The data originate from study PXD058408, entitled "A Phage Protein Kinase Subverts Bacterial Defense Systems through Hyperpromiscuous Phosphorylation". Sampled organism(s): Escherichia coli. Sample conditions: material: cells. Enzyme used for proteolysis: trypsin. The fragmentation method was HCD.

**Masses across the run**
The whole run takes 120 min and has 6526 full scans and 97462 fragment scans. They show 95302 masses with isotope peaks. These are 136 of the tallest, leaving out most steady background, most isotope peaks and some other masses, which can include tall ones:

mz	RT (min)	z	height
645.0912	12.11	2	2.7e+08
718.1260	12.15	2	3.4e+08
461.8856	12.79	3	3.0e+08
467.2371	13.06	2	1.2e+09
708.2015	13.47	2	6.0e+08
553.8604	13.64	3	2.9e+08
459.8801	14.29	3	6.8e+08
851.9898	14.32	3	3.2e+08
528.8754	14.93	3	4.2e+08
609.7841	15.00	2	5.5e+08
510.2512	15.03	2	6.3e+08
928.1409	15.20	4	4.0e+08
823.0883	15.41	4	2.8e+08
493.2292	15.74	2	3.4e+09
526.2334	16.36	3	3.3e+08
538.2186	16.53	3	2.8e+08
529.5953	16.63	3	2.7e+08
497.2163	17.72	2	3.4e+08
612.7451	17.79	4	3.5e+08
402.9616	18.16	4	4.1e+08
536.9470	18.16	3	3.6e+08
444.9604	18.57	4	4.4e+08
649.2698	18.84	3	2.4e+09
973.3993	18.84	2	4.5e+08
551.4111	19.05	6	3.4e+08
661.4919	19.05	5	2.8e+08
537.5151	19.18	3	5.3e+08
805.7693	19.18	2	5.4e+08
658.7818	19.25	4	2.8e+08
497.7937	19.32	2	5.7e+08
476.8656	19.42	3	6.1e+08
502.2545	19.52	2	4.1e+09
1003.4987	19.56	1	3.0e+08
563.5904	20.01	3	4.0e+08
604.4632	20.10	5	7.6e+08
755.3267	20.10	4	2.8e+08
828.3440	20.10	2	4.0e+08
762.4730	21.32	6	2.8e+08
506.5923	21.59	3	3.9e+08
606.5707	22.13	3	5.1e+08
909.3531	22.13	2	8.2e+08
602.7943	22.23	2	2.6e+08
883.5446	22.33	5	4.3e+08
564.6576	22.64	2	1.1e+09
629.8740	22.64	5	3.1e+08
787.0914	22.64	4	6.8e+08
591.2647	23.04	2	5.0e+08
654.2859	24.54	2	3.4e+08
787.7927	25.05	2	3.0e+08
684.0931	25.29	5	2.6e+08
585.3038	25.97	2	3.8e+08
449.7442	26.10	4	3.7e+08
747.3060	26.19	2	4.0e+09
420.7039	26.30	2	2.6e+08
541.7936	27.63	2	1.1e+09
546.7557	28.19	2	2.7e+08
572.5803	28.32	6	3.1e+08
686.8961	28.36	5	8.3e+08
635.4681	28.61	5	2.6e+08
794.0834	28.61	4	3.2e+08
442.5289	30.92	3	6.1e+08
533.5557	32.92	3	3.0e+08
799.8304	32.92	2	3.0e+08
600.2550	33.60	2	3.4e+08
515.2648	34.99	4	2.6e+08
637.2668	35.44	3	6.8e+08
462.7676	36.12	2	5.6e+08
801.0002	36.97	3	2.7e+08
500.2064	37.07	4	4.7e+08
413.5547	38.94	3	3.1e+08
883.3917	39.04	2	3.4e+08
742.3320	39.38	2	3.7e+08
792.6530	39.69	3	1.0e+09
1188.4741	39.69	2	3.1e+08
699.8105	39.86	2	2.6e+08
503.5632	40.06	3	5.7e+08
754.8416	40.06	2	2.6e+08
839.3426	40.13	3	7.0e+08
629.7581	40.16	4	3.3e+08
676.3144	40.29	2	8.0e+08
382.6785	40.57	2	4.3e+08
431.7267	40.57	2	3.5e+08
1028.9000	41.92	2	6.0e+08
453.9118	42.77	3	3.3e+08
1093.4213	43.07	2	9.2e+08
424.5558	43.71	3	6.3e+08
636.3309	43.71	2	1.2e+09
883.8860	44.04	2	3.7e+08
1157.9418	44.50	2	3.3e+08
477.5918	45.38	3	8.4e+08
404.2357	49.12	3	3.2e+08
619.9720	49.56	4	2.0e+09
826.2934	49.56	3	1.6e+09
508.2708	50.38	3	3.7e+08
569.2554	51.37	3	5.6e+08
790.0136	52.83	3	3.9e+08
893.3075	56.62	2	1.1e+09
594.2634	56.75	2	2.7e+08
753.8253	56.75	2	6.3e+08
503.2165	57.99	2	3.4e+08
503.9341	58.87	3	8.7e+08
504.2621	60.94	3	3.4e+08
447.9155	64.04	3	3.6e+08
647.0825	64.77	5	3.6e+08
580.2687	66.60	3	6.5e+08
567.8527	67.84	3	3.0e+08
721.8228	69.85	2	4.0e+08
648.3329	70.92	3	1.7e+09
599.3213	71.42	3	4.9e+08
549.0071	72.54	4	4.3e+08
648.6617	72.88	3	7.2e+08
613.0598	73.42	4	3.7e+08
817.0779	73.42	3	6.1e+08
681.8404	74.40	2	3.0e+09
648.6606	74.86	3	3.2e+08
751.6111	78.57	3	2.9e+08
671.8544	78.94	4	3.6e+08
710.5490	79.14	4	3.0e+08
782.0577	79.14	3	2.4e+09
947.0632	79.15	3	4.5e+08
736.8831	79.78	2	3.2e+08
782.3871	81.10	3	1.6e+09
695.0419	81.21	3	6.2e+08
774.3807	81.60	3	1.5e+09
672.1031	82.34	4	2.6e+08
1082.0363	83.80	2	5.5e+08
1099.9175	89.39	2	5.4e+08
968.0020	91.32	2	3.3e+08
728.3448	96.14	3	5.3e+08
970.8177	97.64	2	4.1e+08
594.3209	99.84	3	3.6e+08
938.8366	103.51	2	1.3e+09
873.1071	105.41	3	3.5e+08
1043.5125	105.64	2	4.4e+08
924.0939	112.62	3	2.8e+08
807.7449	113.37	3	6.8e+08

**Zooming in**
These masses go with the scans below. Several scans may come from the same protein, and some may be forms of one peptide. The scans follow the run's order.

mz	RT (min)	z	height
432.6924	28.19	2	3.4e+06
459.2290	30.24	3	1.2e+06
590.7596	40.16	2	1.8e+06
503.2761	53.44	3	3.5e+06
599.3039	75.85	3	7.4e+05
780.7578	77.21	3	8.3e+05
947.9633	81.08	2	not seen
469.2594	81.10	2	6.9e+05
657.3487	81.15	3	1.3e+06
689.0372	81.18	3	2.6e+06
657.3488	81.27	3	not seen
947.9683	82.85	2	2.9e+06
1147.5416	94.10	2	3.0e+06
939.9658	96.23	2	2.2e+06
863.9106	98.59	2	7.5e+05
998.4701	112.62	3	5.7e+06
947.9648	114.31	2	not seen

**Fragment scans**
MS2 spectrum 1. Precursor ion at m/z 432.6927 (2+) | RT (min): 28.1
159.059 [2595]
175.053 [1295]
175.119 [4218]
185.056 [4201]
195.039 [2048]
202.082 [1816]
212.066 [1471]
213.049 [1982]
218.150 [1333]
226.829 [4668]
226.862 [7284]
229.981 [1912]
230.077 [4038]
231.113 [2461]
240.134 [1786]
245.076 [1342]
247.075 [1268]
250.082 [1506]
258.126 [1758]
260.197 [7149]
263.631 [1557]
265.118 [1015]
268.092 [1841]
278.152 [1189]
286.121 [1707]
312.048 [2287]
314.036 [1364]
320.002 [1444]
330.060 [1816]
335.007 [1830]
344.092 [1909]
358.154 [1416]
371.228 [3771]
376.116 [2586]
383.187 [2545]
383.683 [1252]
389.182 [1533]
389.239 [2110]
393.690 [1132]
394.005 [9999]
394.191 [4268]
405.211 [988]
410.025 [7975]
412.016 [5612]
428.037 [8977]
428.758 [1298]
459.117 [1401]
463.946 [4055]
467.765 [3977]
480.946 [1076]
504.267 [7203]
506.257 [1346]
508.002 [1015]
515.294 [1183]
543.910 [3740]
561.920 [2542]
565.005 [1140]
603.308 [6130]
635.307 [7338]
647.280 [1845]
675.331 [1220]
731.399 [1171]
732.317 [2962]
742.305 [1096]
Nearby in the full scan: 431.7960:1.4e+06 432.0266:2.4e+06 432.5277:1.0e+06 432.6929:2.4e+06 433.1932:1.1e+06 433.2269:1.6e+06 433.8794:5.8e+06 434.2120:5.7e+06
Peak labels: 260.197 (y2 +LK), 389.239 (y3 +E), 504.267 (y4 +D), 635.307 (y5 +M), 230.077 (b2 +DN), 371.228 (y3-18), 732.317 (y6-17), 212.066 (b2-18), 213.049 (b2-17), 344.092 (b3-17), 459.117 (b4-17), 202.082 (a2), 376.116 (int. MDE)
Assignment: DNMDELK, very strong

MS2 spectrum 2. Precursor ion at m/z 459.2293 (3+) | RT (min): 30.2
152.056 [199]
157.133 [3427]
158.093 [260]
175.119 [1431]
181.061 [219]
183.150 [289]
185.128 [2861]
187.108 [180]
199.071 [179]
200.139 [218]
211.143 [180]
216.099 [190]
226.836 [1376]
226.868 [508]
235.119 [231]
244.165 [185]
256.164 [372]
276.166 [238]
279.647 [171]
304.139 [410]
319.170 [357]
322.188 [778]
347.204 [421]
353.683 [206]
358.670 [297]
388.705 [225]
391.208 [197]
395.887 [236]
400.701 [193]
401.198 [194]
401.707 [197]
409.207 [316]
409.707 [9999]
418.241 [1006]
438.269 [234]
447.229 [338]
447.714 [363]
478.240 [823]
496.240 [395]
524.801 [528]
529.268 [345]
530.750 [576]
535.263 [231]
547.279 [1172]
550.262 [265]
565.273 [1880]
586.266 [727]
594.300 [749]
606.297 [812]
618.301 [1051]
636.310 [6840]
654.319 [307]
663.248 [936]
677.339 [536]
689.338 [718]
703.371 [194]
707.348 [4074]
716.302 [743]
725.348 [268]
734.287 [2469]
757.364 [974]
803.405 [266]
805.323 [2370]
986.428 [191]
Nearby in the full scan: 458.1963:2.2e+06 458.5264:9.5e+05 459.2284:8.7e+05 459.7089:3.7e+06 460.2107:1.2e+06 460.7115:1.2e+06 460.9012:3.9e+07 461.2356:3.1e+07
Peak labels: 175.119 (y1 +R), 276.166 (y2 +T), 347.204 (y3 +A), 418.241 (y4 +A), 547.279 (y5 +E), 716.302 (b6), 158.093 (y1-17), 529.268 (y5-18), 211.143 (b2-17), 235.119 (b4-17^2)
Assignment: VKEEDDIEAATR, strong

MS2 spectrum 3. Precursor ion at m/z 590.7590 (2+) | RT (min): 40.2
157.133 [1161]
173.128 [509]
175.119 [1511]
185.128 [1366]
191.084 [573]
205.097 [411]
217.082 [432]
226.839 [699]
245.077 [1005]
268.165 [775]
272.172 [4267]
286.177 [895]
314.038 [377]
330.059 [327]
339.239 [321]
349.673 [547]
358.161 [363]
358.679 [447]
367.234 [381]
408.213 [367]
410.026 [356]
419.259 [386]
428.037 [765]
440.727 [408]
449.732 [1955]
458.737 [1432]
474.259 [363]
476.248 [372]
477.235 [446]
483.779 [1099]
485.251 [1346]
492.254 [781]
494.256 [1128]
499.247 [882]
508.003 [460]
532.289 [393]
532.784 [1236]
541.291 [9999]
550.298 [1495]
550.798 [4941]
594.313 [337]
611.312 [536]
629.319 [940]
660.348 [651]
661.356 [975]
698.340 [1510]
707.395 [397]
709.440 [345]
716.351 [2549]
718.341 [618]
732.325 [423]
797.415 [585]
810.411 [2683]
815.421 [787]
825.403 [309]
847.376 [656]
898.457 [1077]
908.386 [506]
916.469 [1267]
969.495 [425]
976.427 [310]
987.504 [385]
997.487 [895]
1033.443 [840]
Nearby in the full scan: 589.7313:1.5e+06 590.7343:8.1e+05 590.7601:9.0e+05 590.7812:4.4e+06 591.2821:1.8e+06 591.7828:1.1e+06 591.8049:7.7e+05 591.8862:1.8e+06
Peak labels: 175.119 (y1 +R), 718.341 (y6), 847.376 (y7 +E), 976.427 (y8 +E), 1033.443 (y9 +G), 205.097 (b2 +FG)
Assignment: FGEEEDDIAR, strong

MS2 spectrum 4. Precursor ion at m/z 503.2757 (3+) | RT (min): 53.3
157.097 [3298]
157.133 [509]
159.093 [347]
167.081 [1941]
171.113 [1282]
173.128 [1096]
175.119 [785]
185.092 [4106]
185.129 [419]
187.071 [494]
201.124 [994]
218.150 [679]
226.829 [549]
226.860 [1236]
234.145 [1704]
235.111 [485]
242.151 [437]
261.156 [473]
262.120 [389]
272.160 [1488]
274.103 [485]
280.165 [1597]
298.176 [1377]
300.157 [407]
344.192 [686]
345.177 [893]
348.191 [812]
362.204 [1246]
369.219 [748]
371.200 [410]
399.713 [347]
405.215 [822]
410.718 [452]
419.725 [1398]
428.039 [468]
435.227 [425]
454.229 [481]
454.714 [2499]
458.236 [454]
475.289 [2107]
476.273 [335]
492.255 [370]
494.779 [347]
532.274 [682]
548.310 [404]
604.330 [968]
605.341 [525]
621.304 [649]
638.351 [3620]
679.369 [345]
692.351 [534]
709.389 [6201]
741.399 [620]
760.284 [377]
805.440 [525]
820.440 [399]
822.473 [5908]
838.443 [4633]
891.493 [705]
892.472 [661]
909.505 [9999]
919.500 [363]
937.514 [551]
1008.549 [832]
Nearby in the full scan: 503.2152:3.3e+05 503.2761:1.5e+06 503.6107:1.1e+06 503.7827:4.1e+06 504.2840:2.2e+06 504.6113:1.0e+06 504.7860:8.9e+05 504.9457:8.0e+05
Peak labels: 218.150 (y2 +AK), 604.330 (y6), 741.399 (y7 +H), 371.200 (y7^2), 838.443 (y8 +P), 419.725 (y8^2), 937.514 (y9 +V), 1008.549 (y10 +A), 171.113 (b2 +LG), 300.157 (b3 +E), 201.124 (y2-17), 820.440 (y8-18), 410.718 (y8-18^2), 919.500 (y9-18), 272.160 (a3)
Assignment: LGESIAVPHGTVEAK, very strong

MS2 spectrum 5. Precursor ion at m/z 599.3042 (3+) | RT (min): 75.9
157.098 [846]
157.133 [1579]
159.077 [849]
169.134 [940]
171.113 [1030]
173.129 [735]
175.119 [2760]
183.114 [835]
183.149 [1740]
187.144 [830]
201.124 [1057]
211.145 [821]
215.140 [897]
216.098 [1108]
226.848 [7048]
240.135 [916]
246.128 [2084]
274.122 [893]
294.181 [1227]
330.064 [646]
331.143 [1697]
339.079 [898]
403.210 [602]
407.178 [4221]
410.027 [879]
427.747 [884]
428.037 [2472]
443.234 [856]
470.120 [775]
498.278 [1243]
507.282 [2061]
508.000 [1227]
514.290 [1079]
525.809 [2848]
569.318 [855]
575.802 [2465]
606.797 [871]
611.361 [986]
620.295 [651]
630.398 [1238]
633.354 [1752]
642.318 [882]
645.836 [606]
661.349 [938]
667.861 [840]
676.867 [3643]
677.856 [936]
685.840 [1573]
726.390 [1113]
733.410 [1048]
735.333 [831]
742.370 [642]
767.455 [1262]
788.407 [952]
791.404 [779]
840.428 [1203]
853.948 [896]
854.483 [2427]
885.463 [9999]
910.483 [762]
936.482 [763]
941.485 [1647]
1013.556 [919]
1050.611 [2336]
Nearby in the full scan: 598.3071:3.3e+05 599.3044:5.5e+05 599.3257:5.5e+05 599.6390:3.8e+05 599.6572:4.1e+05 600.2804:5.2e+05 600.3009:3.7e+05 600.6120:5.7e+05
Peak labels: 175.119 (y1 +R), 498.278 (y4 +SHV), 611.361 (y5 +L), 726.390 (y6 +D), 840.428 (y7 +N), 941.485 (y8 +T), 606.797 (y11^2 +GDV), 642.318 (y12^2 +A), 685.840 (y13^2 +S), 742.370 (y14^2 +L), 216.098 (b3 +GAS)
Assignment: GASPLSAGDVTNDLSHVR, strong

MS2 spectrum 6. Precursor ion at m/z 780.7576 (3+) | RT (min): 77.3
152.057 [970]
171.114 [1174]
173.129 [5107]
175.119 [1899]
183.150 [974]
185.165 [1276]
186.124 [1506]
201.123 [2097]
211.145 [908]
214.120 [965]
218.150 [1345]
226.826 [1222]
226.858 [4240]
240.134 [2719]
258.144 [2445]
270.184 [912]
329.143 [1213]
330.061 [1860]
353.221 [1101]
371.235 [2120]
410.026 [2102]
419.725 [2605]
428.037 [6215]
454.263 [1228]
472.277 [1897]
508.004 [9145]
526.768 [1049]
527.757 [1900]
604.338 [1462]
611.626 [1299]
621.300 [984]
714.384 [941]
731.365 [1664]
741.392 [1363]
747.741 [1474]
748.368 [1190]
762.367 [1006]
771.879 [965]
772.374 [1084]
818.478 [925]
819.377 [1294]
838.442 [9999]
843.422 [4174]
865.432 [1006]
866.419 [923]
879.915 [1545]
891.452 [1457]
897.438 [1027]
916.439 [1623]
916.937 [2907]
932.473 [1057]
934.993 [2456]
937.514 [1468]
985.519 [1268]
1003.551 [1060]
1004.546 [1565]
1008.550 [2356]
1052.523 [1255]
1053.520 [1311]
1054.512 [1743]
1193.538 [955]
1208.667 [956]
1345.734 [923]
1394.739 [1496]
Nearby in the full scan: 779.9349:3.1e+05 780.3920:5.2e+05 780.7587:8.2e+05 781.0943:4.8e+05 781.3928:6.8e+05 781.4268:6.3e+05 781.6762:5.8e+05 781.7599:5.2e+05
Relative to scan 4, this peptide measures about 832.45 Da heavier. Recurring here: scan 4's y2, y6, y7, y8, y8^2, y9 and y10. Moved by the same mass: that scan's b2 to 1003.551 (b9 here).
Peak labels: 218.150 (y2 +AK), 604.338 (y6), 741.392 (y7 +H), 838.442 (y8 +P), 419.725 (y8^2), 937.514 (y9 +V), 1008.550 (y10 +A), 1208.667 (y12 +SI), 1394.739 (y14 +GE), 934.993 (y18^2), 985.519 (y19^2 +T), 258.144 (b2 +EK), 371.235 (b3 +L), 472.277 (b4 +T), 1003.551 (b9), 201.123 (y2-17), 240.134 (b2-18), 353.221 (b3-18), 454.263 (b4-18), 621.300 (int. PHGTVE)
Assignment: EKLTPTYLGESIAVPHGTVEAK, very strong

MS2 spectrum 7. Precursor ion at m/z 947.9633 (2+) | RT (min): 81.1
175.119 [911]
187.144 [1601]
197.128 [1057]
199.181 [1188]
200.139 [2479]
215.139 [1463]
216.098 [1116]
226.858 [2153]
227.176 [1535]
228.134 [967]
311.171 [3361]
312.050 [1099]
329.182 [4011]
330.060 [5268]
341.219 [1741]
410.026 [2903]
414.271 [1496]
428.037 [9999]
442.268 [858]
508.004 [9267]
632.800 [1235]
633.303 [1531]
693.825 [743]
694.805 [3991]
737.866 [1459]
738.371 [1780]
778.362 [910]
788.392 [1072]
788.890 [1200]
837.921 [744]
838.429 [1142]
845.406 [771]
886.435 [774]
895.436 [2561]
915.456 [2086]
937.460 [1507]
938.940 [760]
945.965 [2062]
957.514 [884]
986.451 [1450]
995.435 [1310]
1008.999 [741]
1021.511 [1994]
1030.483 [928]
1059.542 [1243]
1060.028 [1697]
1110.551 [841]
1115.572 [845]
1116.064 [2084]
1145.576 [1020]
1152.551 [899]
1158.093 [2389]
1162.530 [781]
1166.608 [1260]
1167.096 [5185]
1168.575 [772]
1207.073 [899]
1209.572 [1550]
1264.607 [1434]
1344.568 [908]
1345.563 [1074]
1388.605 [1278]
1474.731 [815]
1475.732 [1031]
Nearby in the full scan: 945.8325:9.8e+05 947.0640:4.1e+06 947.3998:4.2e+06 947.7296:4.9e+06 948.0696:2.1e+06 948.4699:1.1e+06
Peak labels: 175.119 (y1 +R), 1021.511 (y11), 1152.551 (y12 +M), 1209.572 (y13 +G), 227.176 (b2 +II), 957.514 (y11-64), 1145.576 (y13-64), 199.181 (a2)
Assignment: IIVACDAGMGSSAM[Oxidation]GAGVLR, moderate

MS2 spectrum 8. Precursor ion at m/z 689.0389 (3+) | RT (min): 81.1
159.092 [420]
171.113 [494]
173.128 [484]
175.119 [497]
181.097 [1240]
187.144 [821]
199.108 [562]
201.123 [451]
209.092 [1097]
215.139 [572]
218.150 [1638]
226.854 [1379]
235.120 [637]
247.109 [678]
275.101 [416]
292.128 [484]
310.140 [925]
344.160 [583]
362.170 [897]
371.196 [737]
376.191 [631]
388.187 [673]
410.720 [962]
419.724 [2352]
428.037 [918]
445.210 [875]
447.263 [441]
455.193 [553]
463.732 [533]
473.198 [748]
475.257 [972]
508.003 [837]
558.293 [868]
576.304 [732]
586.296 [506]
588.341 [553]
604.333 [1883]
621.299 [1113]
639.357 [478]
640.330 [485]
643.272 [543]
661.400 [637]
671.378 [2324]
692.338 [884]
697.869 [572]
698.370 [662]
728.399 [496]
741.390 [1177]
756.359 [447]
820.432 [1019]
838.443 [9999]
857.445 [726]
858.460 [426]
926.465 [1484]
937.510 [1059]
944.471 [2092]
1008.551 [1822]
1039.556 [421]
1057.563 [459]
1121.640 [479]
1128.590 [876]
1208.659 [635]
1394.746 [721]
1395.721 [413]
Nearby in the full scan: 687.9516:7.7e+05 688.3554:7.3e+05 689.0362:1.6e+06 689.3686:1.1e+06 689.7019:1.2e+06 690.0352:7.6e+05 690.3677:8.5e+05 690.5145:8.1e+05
Peak labels: no assignments
Assignment: no reliable match

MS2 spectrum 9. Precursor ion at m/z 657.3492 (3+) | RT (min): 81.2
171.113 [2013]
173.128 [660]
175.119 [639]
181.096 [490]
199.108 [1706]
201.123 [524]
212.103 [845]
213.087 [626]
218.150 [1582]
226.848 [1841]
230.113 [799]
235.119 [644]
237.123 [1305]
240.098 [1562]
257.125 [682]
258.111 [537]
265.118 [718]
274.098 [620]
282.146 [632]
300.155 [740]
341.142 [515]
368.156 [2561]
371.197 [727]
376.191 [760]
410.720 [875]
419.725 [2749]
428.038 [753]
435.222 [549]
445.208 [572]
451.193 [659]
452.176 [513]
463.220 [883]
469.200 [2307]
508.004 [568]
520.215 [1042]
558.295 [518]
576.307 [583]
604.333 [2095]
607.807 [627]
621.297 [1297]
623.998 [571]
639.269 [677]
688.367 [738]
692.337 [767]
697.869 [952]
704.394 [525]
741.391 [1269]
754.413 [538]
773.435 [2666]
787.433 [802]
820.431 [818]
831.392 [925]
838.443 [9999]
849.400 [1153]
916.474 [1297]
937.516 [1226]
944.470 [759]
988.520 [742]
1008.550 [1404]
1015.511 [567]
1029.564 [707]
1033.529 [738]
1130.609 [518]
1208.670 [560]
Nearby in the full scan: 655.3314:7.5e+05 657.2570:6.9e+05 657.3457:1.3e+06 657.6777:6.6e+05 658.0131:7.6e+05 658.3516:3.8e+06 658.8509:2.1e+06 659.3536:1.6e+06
Relative to scan 6, the neutral mass is about 370.23 Da lighter. The peaks in common include scan 6's y2, y6, y7, y8, y8^2, y9, y10 and y12.
Peak labels: 218.150 (y2 +AK), 604.333 (y6), 741.391 (y7 +H), 371.197 (y7^2), 838.443 (y8 +P), 419.725 (y8^2), 937.516 (y9 +V), 1008.550 (y10 +A), 1208.670 (y12 +SI), 697.869 (y14^2 +GE), 754.413 (y15^2 +L), 199.108 (b2 +TP), 300.155 (b3 +T), 463.220 (b4 +Y), 576.307 (b5 +L), 849.400 (b8 +GES), 1033.529 (b10 +IA), 201.123 (y2-17), 820.431 (y8-18), 410.720 (y8-18^2), 181.096 (b2-18), 282.146 (b3-18), 445.208 (b4-18), 558.295 (b5-18), 831.392 (b8-18), 944.470 (b9-18), 1015.511 (b10-18), 171.113 (a2), 435.222 (a4), 235.119 (int. PH), 237.123 (int. TY-28), 265.118 (int. TY), 621.297 (int. PHGTVE)
Assignment: TPTYLGESIAVPHGTVEAK, very strong

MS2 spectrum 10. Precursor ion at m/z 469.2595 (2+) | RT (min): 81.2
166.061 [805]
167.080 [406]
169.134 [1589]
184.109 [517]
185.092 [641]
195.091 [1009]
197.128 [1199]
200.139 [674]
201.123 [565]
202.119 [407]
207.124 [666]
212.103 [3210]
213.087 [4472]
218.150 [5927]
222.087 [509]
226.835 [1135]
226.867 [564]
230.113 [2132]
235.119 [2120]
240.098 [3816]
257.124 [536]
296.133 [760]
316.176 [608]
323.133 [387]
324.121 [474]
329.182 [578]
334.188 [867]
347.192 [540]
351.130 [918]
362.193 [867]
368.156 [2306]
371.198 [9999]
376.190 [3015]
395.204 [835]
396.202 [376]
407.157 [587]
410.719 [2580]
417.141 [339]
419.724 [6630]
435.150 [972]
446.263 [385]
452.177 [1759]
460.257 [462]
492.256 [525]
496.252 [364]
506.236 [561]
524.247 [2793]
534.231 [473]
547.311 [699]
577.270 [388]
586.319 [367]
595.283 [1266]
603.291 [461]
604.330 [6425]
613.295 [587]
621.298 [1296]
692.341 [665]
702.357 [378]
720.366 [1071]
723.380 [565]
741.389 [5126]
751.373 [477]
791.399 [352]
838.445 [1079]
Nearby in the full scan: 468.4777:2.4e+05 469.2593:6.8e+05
Relative to scan 4, the neutral mass is about 570.30 Da lighter. Shared peaks include scan 4's y2, y6, y7, y7^2, y8 and y8^2.
Peak labels: 218.150 (y2 +AK), 347.192 (y3 +E), 446.263 (y4 +V), 547.311 (y5 +T), 604.330 (y6 +G), 741.389 (y7 +H), 371.198 (y7^2), 838.445 (y8 +P), 419.724 (y8^2), 197.128 (b2 +VP), 334.188 (b3 +H), 492.256 (b5 +GT), 720.366 (b7 +VE), 791.399 (b8 +A), 396.202 (b8^2), 200.139 (y2-18), 201.123 (y2-17), 329.182 (y3-18), 586.319 (y6-18), 723.380 (y7-18), 362.193 (y7-18^2), 410.719 (y8-18^2), 316.176 (b3-18), 702.357 (b7-18), 169.134 (a2), 460.257 (parent-18^2), 207.124 (int. PH-28), 235.119 (int. PH), 296.133 (int. HGT), 395.204 (int. HGTV), 621.298 (int. PHGTVE)
Assignment: VPHGTVEAK, very strong

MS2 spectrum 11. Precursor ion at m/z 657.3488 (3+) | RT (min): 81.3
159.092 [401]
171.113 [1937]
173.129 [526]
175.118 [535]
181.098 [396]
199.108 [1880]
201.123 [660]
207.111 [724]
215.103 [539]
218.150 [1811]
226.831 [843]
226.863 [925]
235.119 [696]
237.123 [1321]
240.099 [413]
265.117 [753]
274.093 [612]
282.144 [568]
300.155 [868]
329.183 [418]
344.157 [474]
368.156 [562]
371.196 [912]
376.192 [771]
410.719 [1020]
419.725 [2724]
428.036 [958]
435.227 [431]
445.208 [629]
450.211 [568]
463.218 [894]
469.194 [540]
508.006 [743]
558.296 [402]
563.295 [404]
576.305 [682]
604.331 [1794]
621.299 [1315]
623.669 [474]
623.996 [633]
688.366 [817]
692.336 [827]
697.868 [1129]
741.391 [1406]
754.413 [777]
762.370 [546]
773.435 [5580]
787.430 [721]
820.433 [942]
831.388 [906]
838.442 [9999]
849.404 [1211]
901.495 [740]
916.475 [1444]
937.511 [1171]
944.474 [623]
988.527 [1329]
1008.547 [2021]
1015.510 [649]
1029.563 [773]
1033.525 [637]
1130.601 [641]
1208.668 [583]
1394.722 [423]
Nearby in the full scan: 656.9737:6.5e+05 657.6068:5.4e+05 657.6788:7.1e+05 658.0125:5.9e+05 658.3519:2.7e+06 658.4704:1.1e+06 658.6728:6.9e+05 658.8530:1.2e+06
Same precursor as scan 9 and at about the same time. The peaks in common include that scan's y7^2, y8, y8^2, y9, y10, y12, y14^2 and y15^2.
Peak labels: 218.150 (y2 +AK), 604.331 (y6), 741.391 (y7 +H), 371.196 (y7^2), 838.442 (y8 +P), 419.725 (y8^2), 937.511 (y9 +V), 1008.547 (y10 +A), 1208.668 (y12 +SI), 1394.722 (y14 +GE), 697.868 (y14^2), 754.413 (y15^2 +L), 199.108 (b2 +TP), 300.155 (b3 +T), 463.218 (b4 +Y), 576.305 (b5 +L), 762.370 (b7 +GE), 849.404 (b8 +S), 1033.525 (b10 +IA), 201.123 (y2-17), 329.183 (y3-18), 820.433 (y8-18), 410.719 (y8-18^2), 181.098 (b2-18), 282.144 (b3-18), 445.208 (b4-18), 558.296 (b5-18), 831.388 (b8-18), 944.474 (b9-18), 1015.510 (b10-18), 171.113 (a2), 435.227 (a4), 235.119 (int. PH), 237.123 (int. TY-28), 265.117 (int. TY), 621.299 (int. PHGTVE)
Assignment: TPTYLGESIAVPHGTVEAK, very strong

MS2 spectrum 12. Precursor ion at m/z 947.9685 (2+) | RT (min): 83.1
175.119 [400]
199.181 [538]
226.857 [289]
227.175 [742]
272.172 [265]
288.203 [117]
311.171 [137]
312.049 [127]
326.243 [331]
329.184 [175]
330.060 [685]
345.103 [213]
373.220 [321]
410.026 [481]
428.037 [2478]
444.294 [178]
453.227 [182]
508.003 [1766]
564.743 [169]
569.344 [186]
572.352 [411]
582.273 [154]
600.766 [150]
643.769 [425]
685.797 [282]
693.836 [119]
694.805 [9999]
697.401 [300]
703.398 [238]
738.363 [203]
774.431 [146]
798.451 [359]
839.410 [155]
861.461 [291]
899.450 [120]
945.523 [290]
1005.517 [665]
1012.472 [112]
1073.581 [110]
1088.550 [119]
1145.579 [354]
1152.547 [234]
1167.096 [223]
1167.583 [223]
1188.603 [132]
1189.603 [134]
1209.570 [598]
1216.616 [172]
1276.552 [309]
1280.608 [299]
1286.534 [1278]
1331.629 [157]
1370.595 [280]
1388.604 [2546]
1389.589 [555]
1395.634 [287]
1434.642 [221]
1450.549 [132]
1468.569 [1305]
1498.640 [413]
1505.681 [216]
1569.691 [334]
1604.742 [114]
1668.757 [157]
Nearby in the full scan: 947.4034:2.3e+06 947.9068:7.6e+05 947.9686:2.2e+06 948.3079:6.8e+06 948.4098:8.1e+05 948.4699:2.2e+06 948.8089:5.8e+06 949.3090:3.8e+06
Peak labels: 175.119 (y1 +R), 288.203 (y2 +L), 444.294 (y4 +GV), 572.352 (y6 +GA), 703.398 (y7 +M), 774.431 (y8 +A), 861.461 (y9 +S), 1005.517 (y11 +GS), 1152.547 (y12 +M[Oxidation]), 1209.570 (y13 +G), 1280.608 (y14 +A), 1395.634 (y15 +D), 1498.640 (y16 +C), 1569.691 (y17 +A), 1668.757 (y18 +V), 227.175 (b2 +II), 326.243 (b3 +V), 1088.550 (y12-64), 1145.579 (y13-64), 1216.616 (y14-64), 1331.629 (y15-64), 1434.642 (y16-64), 1505.681 (y17-64), 1604.742 (y18-64), 199.181 (a2)
Assignment: IIVACDAGM[Oxidation]GSSAMGAGVLR, very strong

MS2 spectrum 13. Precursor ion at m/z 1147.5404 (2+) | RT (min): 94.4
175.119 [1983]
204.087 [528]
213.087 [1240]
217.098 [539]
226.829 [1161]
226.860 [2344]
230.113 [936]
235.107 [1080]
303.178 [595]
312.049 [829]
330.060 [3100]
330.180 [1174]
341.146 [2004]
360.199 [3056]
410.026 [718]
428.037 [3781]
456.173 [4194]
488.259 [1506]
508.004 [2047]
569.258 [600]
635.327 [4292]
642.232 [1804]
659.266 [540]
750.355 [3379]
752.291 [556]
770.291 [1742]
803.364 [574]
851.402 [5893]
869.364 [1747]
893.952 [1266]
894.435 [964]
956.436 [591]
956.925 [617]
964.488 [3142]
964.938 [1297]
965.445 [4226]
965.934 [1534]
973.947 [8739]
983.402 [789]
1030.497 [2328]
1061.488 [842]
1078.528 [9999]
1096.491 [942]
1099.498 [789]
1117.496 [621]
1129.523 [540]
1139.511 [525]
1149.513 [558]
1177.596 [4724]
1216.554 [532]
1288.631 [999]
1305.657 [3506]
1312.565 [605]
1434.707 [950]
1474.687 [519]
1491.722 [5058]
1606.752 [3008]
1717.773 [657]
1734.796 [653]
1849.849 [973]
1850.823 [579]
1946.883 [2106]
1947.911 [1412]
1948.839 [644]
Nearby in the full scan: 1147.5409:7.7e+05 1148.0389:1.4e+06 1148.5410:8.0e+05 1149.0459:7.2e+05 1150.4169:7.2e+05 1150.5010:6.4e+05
Peak labels: 175.119 (y1 +R), 303.178 (y2 +Q), 360.199 (y3 +G), 488.259 (y4 +Q), 635.327 (y5 +F), 750.355 (y6 +D), 851.402 (y7 +T), 964.488 (y8 +L), 1078.528 (y9 +N), 1177.596 (y10 +V), 1305.657 (y11 +Q), 1434.707 (y12 +E), 1491.722 (y13 +G), 1606.752 (y14 +D), 1734.796 (y15 +Q), 1849.849 (y16 +D), 1946.883 (y17 +P), 973.947 (y17^2), 1030.497 (y18^2 +L), 235.107 (b2 +FS), 803.364 (b7), 1216.554 (b11), 1288.631 (y11-17), 1474.687 (y13-17), 1717.773 (y15-17), 964.938 (y17-18^2), 965.445 (y17-17^2), 217.098 (b2-18), 330.180 (b3-18), 213.087 (int. PD), 341.146 (int. PDQ), 456.173 (int. PDQD)
Assignment: FSLPDQDGEQVNLTDFQGQR, very strong

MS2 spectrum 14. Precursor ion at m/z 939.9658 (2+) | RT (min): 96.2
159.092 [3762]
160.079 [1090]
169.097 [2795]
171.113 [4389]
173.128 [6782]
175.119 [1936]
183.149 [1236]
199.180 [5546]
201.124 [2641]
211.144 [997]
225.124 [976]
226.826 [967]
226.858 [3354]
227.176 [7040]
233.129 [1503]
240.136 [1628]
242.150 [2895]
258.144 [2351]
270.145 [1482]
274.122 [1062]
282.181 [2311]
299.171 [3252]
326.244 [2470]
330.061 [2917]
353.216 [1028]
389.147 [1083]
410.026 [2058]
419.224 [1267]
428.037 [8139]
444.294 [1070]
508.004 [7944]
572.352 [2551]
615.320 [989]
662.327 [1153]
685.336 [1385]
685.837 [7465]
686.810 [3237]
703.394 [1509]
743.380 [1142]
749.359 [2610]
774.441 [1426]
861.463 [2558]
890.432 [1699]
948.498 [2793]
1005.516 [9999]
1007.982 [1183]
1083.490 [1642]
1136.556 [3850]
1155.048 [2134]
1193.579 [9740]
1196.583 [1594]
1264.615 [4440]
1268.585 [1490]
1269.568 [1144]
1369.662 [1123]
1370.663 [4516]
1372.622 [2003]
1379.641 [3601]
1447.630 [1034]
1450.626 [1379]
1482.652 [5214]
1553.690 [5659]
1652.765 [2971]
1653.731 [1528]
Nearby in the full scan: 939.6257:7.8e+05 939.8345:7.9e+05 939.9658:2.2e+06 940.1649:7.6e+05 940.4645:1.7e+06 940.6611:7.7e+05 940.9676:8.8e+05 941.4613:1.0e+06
Relative to scan 12, this peptide measures about 16.01 Da lighter. Recurring here: that scan's b2, b3, y1, y4, y6, y7, y9 and y11. Moved by the same mass: scan 12's y12 to 1136.556, y13 to 1193.579, y14 to 1264.615, y15 to 1379.641, y16 to 1482.652.
Peak labels: 175.119 (y1 +R), 444.294 (y4 +GVL), 572.352 (y6 +GA), 703.394 (y7 +M), 861.463 (y9 +SA), 948.498 (y10 +S), 1005.516 (y11 +G), 1136.556 (y12 +M), 1193.579 (y13 +G), 1264.615 (y14 +A), 1379.641 (y15 +D), 1482.652 (y16 +C), 1553.690 (y17 +A), 1652.765 (y18 +V), 227.176 (b2 +II), 326.244 (b3 +V), 615.320 (b6 +ACD), 743.380 (b8 +AG), 199.180 (a2), 171.113 (int. VA), 274.122 (int. VAC), 389.147 (int. VACD)
Assignment: IIVACDAGMGSSAMGAGVLR, very strong

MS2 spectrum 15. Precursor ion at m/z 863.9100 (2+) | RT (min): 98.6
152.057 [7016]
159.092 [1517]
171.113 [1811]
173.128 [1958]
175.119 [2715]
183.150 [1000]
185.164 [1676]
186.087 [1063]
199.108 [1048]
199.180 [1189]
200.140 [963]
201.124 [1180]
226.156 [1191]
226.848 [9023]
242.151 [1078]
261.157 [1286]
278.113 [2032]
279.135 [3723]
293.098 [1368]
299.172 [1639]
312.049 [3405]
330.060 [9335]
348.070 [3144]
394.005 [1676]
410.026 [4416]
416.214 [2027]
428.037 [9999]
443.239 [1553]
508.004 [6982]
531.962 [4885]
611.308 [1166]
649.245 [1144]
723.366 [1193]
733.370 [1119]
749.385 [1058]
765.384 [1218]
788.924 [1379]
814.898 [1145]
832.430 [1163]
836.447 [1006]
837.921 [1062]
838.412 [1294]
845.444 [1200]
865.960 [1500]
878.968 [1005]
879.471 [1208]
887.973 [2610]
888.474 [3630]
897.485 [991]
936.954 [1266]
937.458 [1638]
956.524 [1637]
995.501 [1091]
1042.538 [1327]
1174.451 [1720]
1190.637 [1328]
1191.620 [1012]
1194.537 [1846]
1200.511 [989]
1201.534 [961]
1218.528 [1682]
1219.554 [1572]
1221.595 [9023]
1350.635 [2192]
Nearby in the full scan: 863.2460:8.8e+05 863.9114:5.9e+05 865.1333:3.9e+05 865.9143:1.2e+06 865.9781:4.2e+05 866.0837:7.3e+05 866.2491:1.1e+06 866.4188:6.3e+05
Peak labels: 175.119 (y1 +R), 733.370 (y6), 832.430 (y7 +V), 995.501 (y8 +Y), 1221.595 (y10 +PE), 611.308 (y10^2), 1350.635 (y11 +E), 278.113 (b3 +GGY)
Assignment: GGYVEPEYVQAMLDR, strong

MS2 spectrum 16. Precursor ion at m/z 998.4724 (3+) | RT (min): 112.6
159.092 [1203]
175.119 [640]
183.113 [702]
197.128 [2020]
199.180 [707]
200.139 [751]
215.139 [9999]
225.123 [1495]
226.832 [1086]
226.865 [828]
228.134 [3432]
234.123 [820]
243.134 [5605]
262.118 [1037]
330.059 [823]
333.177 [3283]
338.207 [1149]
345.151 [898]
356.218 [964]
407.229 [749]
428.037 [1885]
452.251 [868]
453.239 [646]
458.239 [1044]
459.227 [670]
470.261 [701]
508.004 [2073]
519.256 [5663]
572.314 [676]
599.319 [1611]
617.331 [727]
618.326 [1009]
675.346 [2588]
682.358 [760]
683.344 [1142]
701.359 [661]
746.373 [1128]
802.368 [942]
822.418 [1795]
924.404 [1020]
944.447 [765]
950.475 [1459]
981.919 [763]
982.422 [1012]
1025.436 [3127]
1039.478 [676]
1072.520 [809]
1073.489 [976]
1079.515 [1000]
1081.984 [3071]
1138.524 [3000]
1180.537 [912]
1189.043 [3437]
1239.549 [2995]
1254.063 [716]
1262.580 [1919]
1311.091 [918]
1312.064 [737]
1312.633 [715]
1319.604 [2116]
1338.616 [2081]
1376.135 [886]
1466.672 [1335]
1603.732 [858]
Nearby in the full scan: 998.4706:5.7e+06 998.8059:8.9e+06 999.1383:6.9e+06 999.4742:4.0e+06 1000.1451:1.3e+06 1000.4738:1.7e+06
Peak labels: 333.177 (y3 +GEK), 519.256 (y4 +W), 618.326 (y5 +V), 675.346 (y6 +G), 822.418 (y7 +F), 950.475 (y8 +Q), 1079.515 (y9 +E), 1239.549 (y10 +C[Carbamidomethyl]), 1338.616 (y11 +V), 1466.672 (y12 +Q), 1603.732 (y13 +H), 802.368 (y13^2), 924.404 (y15^2 +ED), 981.919 (y16^2 +D), 1025.436 (y17^2 +S), 1081.984 (y18^2 +L), 1138.524 (y19^2 +L), 1189.043 (y20^2 +T), 1262.580 (y21^2 +F), 1319.604 (y22^2 +N), 1376.135 (y23^2 +L), 243.134 (b2 +EL), 356.218 (b3 +L), 470.261 (b4 +N), 617.331 (b5 +F), 1180.537 (y20-17^2), 1254.063 (y21-17^2), 1311.091 (y22-17^2), 225.123 (b2-18), 338.207 (b3-18), 452.251 (b4-18), 453.239 (b4-17), 599.319 (b5-18), 215.139 (a2), 200.139 (int. LN-28), 228.134 (int. LN), 234.123 (int. NF-28), 262.118 (int. NF), 159.092 (Imm-W), 982.422 (y16^2 13C)
Assignment: ELLNFTLLSDEDHQVC[Carbamidomethyl]EQFGVWGEK, very strong

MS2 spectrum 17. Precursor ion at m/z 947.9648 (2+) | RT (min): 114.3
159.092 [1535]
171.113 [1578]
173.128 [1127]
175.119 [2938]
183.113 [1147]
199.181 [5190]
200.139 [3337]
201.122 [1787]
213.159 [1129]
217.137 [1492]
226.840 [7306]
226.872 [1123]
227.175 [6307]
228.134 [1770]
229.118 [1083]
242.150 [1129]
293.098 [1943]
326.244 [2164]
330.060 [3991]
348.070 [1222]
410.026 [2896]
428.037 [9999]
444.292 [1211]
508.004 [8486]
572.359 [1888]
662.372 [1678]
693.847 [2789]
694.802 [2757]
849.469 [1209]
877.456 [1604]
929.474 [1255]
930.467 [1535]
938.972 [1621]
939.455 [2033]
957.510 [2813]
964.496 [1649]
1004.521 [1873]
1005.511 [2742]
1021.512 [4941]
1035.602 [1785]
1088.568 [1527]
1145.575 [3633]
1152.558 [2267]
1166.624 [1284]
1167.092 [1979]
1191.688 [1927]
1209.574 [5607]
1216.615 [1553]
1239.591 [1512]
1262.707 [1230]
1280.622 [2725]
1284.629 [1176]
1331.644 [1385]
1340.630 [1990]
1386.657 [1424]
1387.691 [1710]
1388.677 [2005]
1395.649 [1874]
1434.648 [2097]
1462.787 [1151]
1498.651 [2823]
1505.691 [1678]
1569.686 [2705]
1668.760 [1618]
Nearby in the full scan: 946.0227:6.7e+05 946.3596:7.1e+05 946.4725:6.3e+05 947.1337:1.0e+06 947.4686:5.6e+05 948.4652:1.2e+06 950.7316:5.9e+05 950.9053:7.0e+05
Same precursor as scan 12, but 31 min later. A modification may sit on another residue here, which would move the fragments between the two sites. Recurring here: scan 12's y6, y12, y13, y14, y15, y16, y17 and y18.
Peak labels: 175.119 (y1 +R), 444.292 (y4 +GVL), 572.359 (y6 +GA), 877.456 (y9 +SAM[Oxidation]), 964.496 (y10 +S), 1021.512 (y11 +G), 1152.558 (y12 +M), 1209.574 (y13 +G), 1280.622 (y14 +A), 1395.649 (y15 +D), 1498.651 (y16 +C), 1569.686 (y17 +A), 1668.760 (y18 +V), 227.175 (b2 +II), 326.244 (b3 +V), 957.510 (y11-64), 1145.575 (y13-64), 1216.615 (y14-64), 1331.644 (y15-64), 1434.648 (y16-64), 1505.691 (y17-64), 199.181 (a2), 938.972 (parent-18^2), 939.455 (parent-17^2), 228.134 (int. AGV)
Assignment: IIVACDAGMGSSAM[Oxidation]GAGVLR, very strong

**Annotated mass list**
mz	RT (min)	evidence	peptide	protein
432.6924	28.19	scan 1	DNMDELK	bcp
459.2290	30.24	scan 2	VKEEDDIEAATR	mtlA
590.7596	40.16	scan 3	FGEEEDDIAR	mtlA
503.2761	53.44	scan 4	LGESIAVPHGTVEAK	mtlA
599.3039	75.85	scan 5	GASPLSAGDVTNDLSHVR	mtlA
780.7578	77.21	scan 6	EKLTPTYLGESIAVPHGTVEAK	mtlA
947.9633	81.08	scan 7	IIVACDAGMGSSAM[Oxidation]GAGVLR (uncertain)	mtlA, if the peptide is right
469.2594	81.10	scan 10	VPHGTVEAK	mtlA
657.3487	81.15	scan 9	TPTYLGESIAVPHGTVEAK	mtlA
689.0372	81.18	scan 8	no label	-
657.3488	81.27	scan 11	TPTYLGESIAVPHGTVEAK	mtlA
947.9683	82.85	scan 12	IIVACDAGM[Oxidation]GSSAMGAGVLR	mtlA
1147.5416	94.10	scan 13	FSLPDQDGEQVNLTDFQGQR	bcp
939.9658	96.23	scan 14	IIVACDAGMGSSAMGAGVLR	mtlA
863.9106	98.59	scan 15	GGYVEPEYVQAMLDR	mtlA
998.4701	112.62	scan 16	ELLNFTLLSDEDHQVC[Carbamidomethyl]EQFGVWGEK	bcp
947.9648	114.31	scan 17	IIVACDAGMGSSAM[Oxidation]GAGVLR	mtlA

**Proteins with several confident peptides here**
- Scans 1, 13 and 16: 3 peptides of Putative peroxiredoxin bcp (bcp, P0AE54). These scans cover residues 13-32, 55-61 and 85-109 of its 156 residues.
- Scans 2, 3, 4, 5, 6, 9, 10, 11, 12, 14, 15 and 17: 9 peptides of PTS system mannitol-specific EIICBA component (mtlA, P00550). These scans cover residues 339-350, 361-378, 380-399, 524-560 and 579-588 of its 637 residues. Scan 7 may belong here too.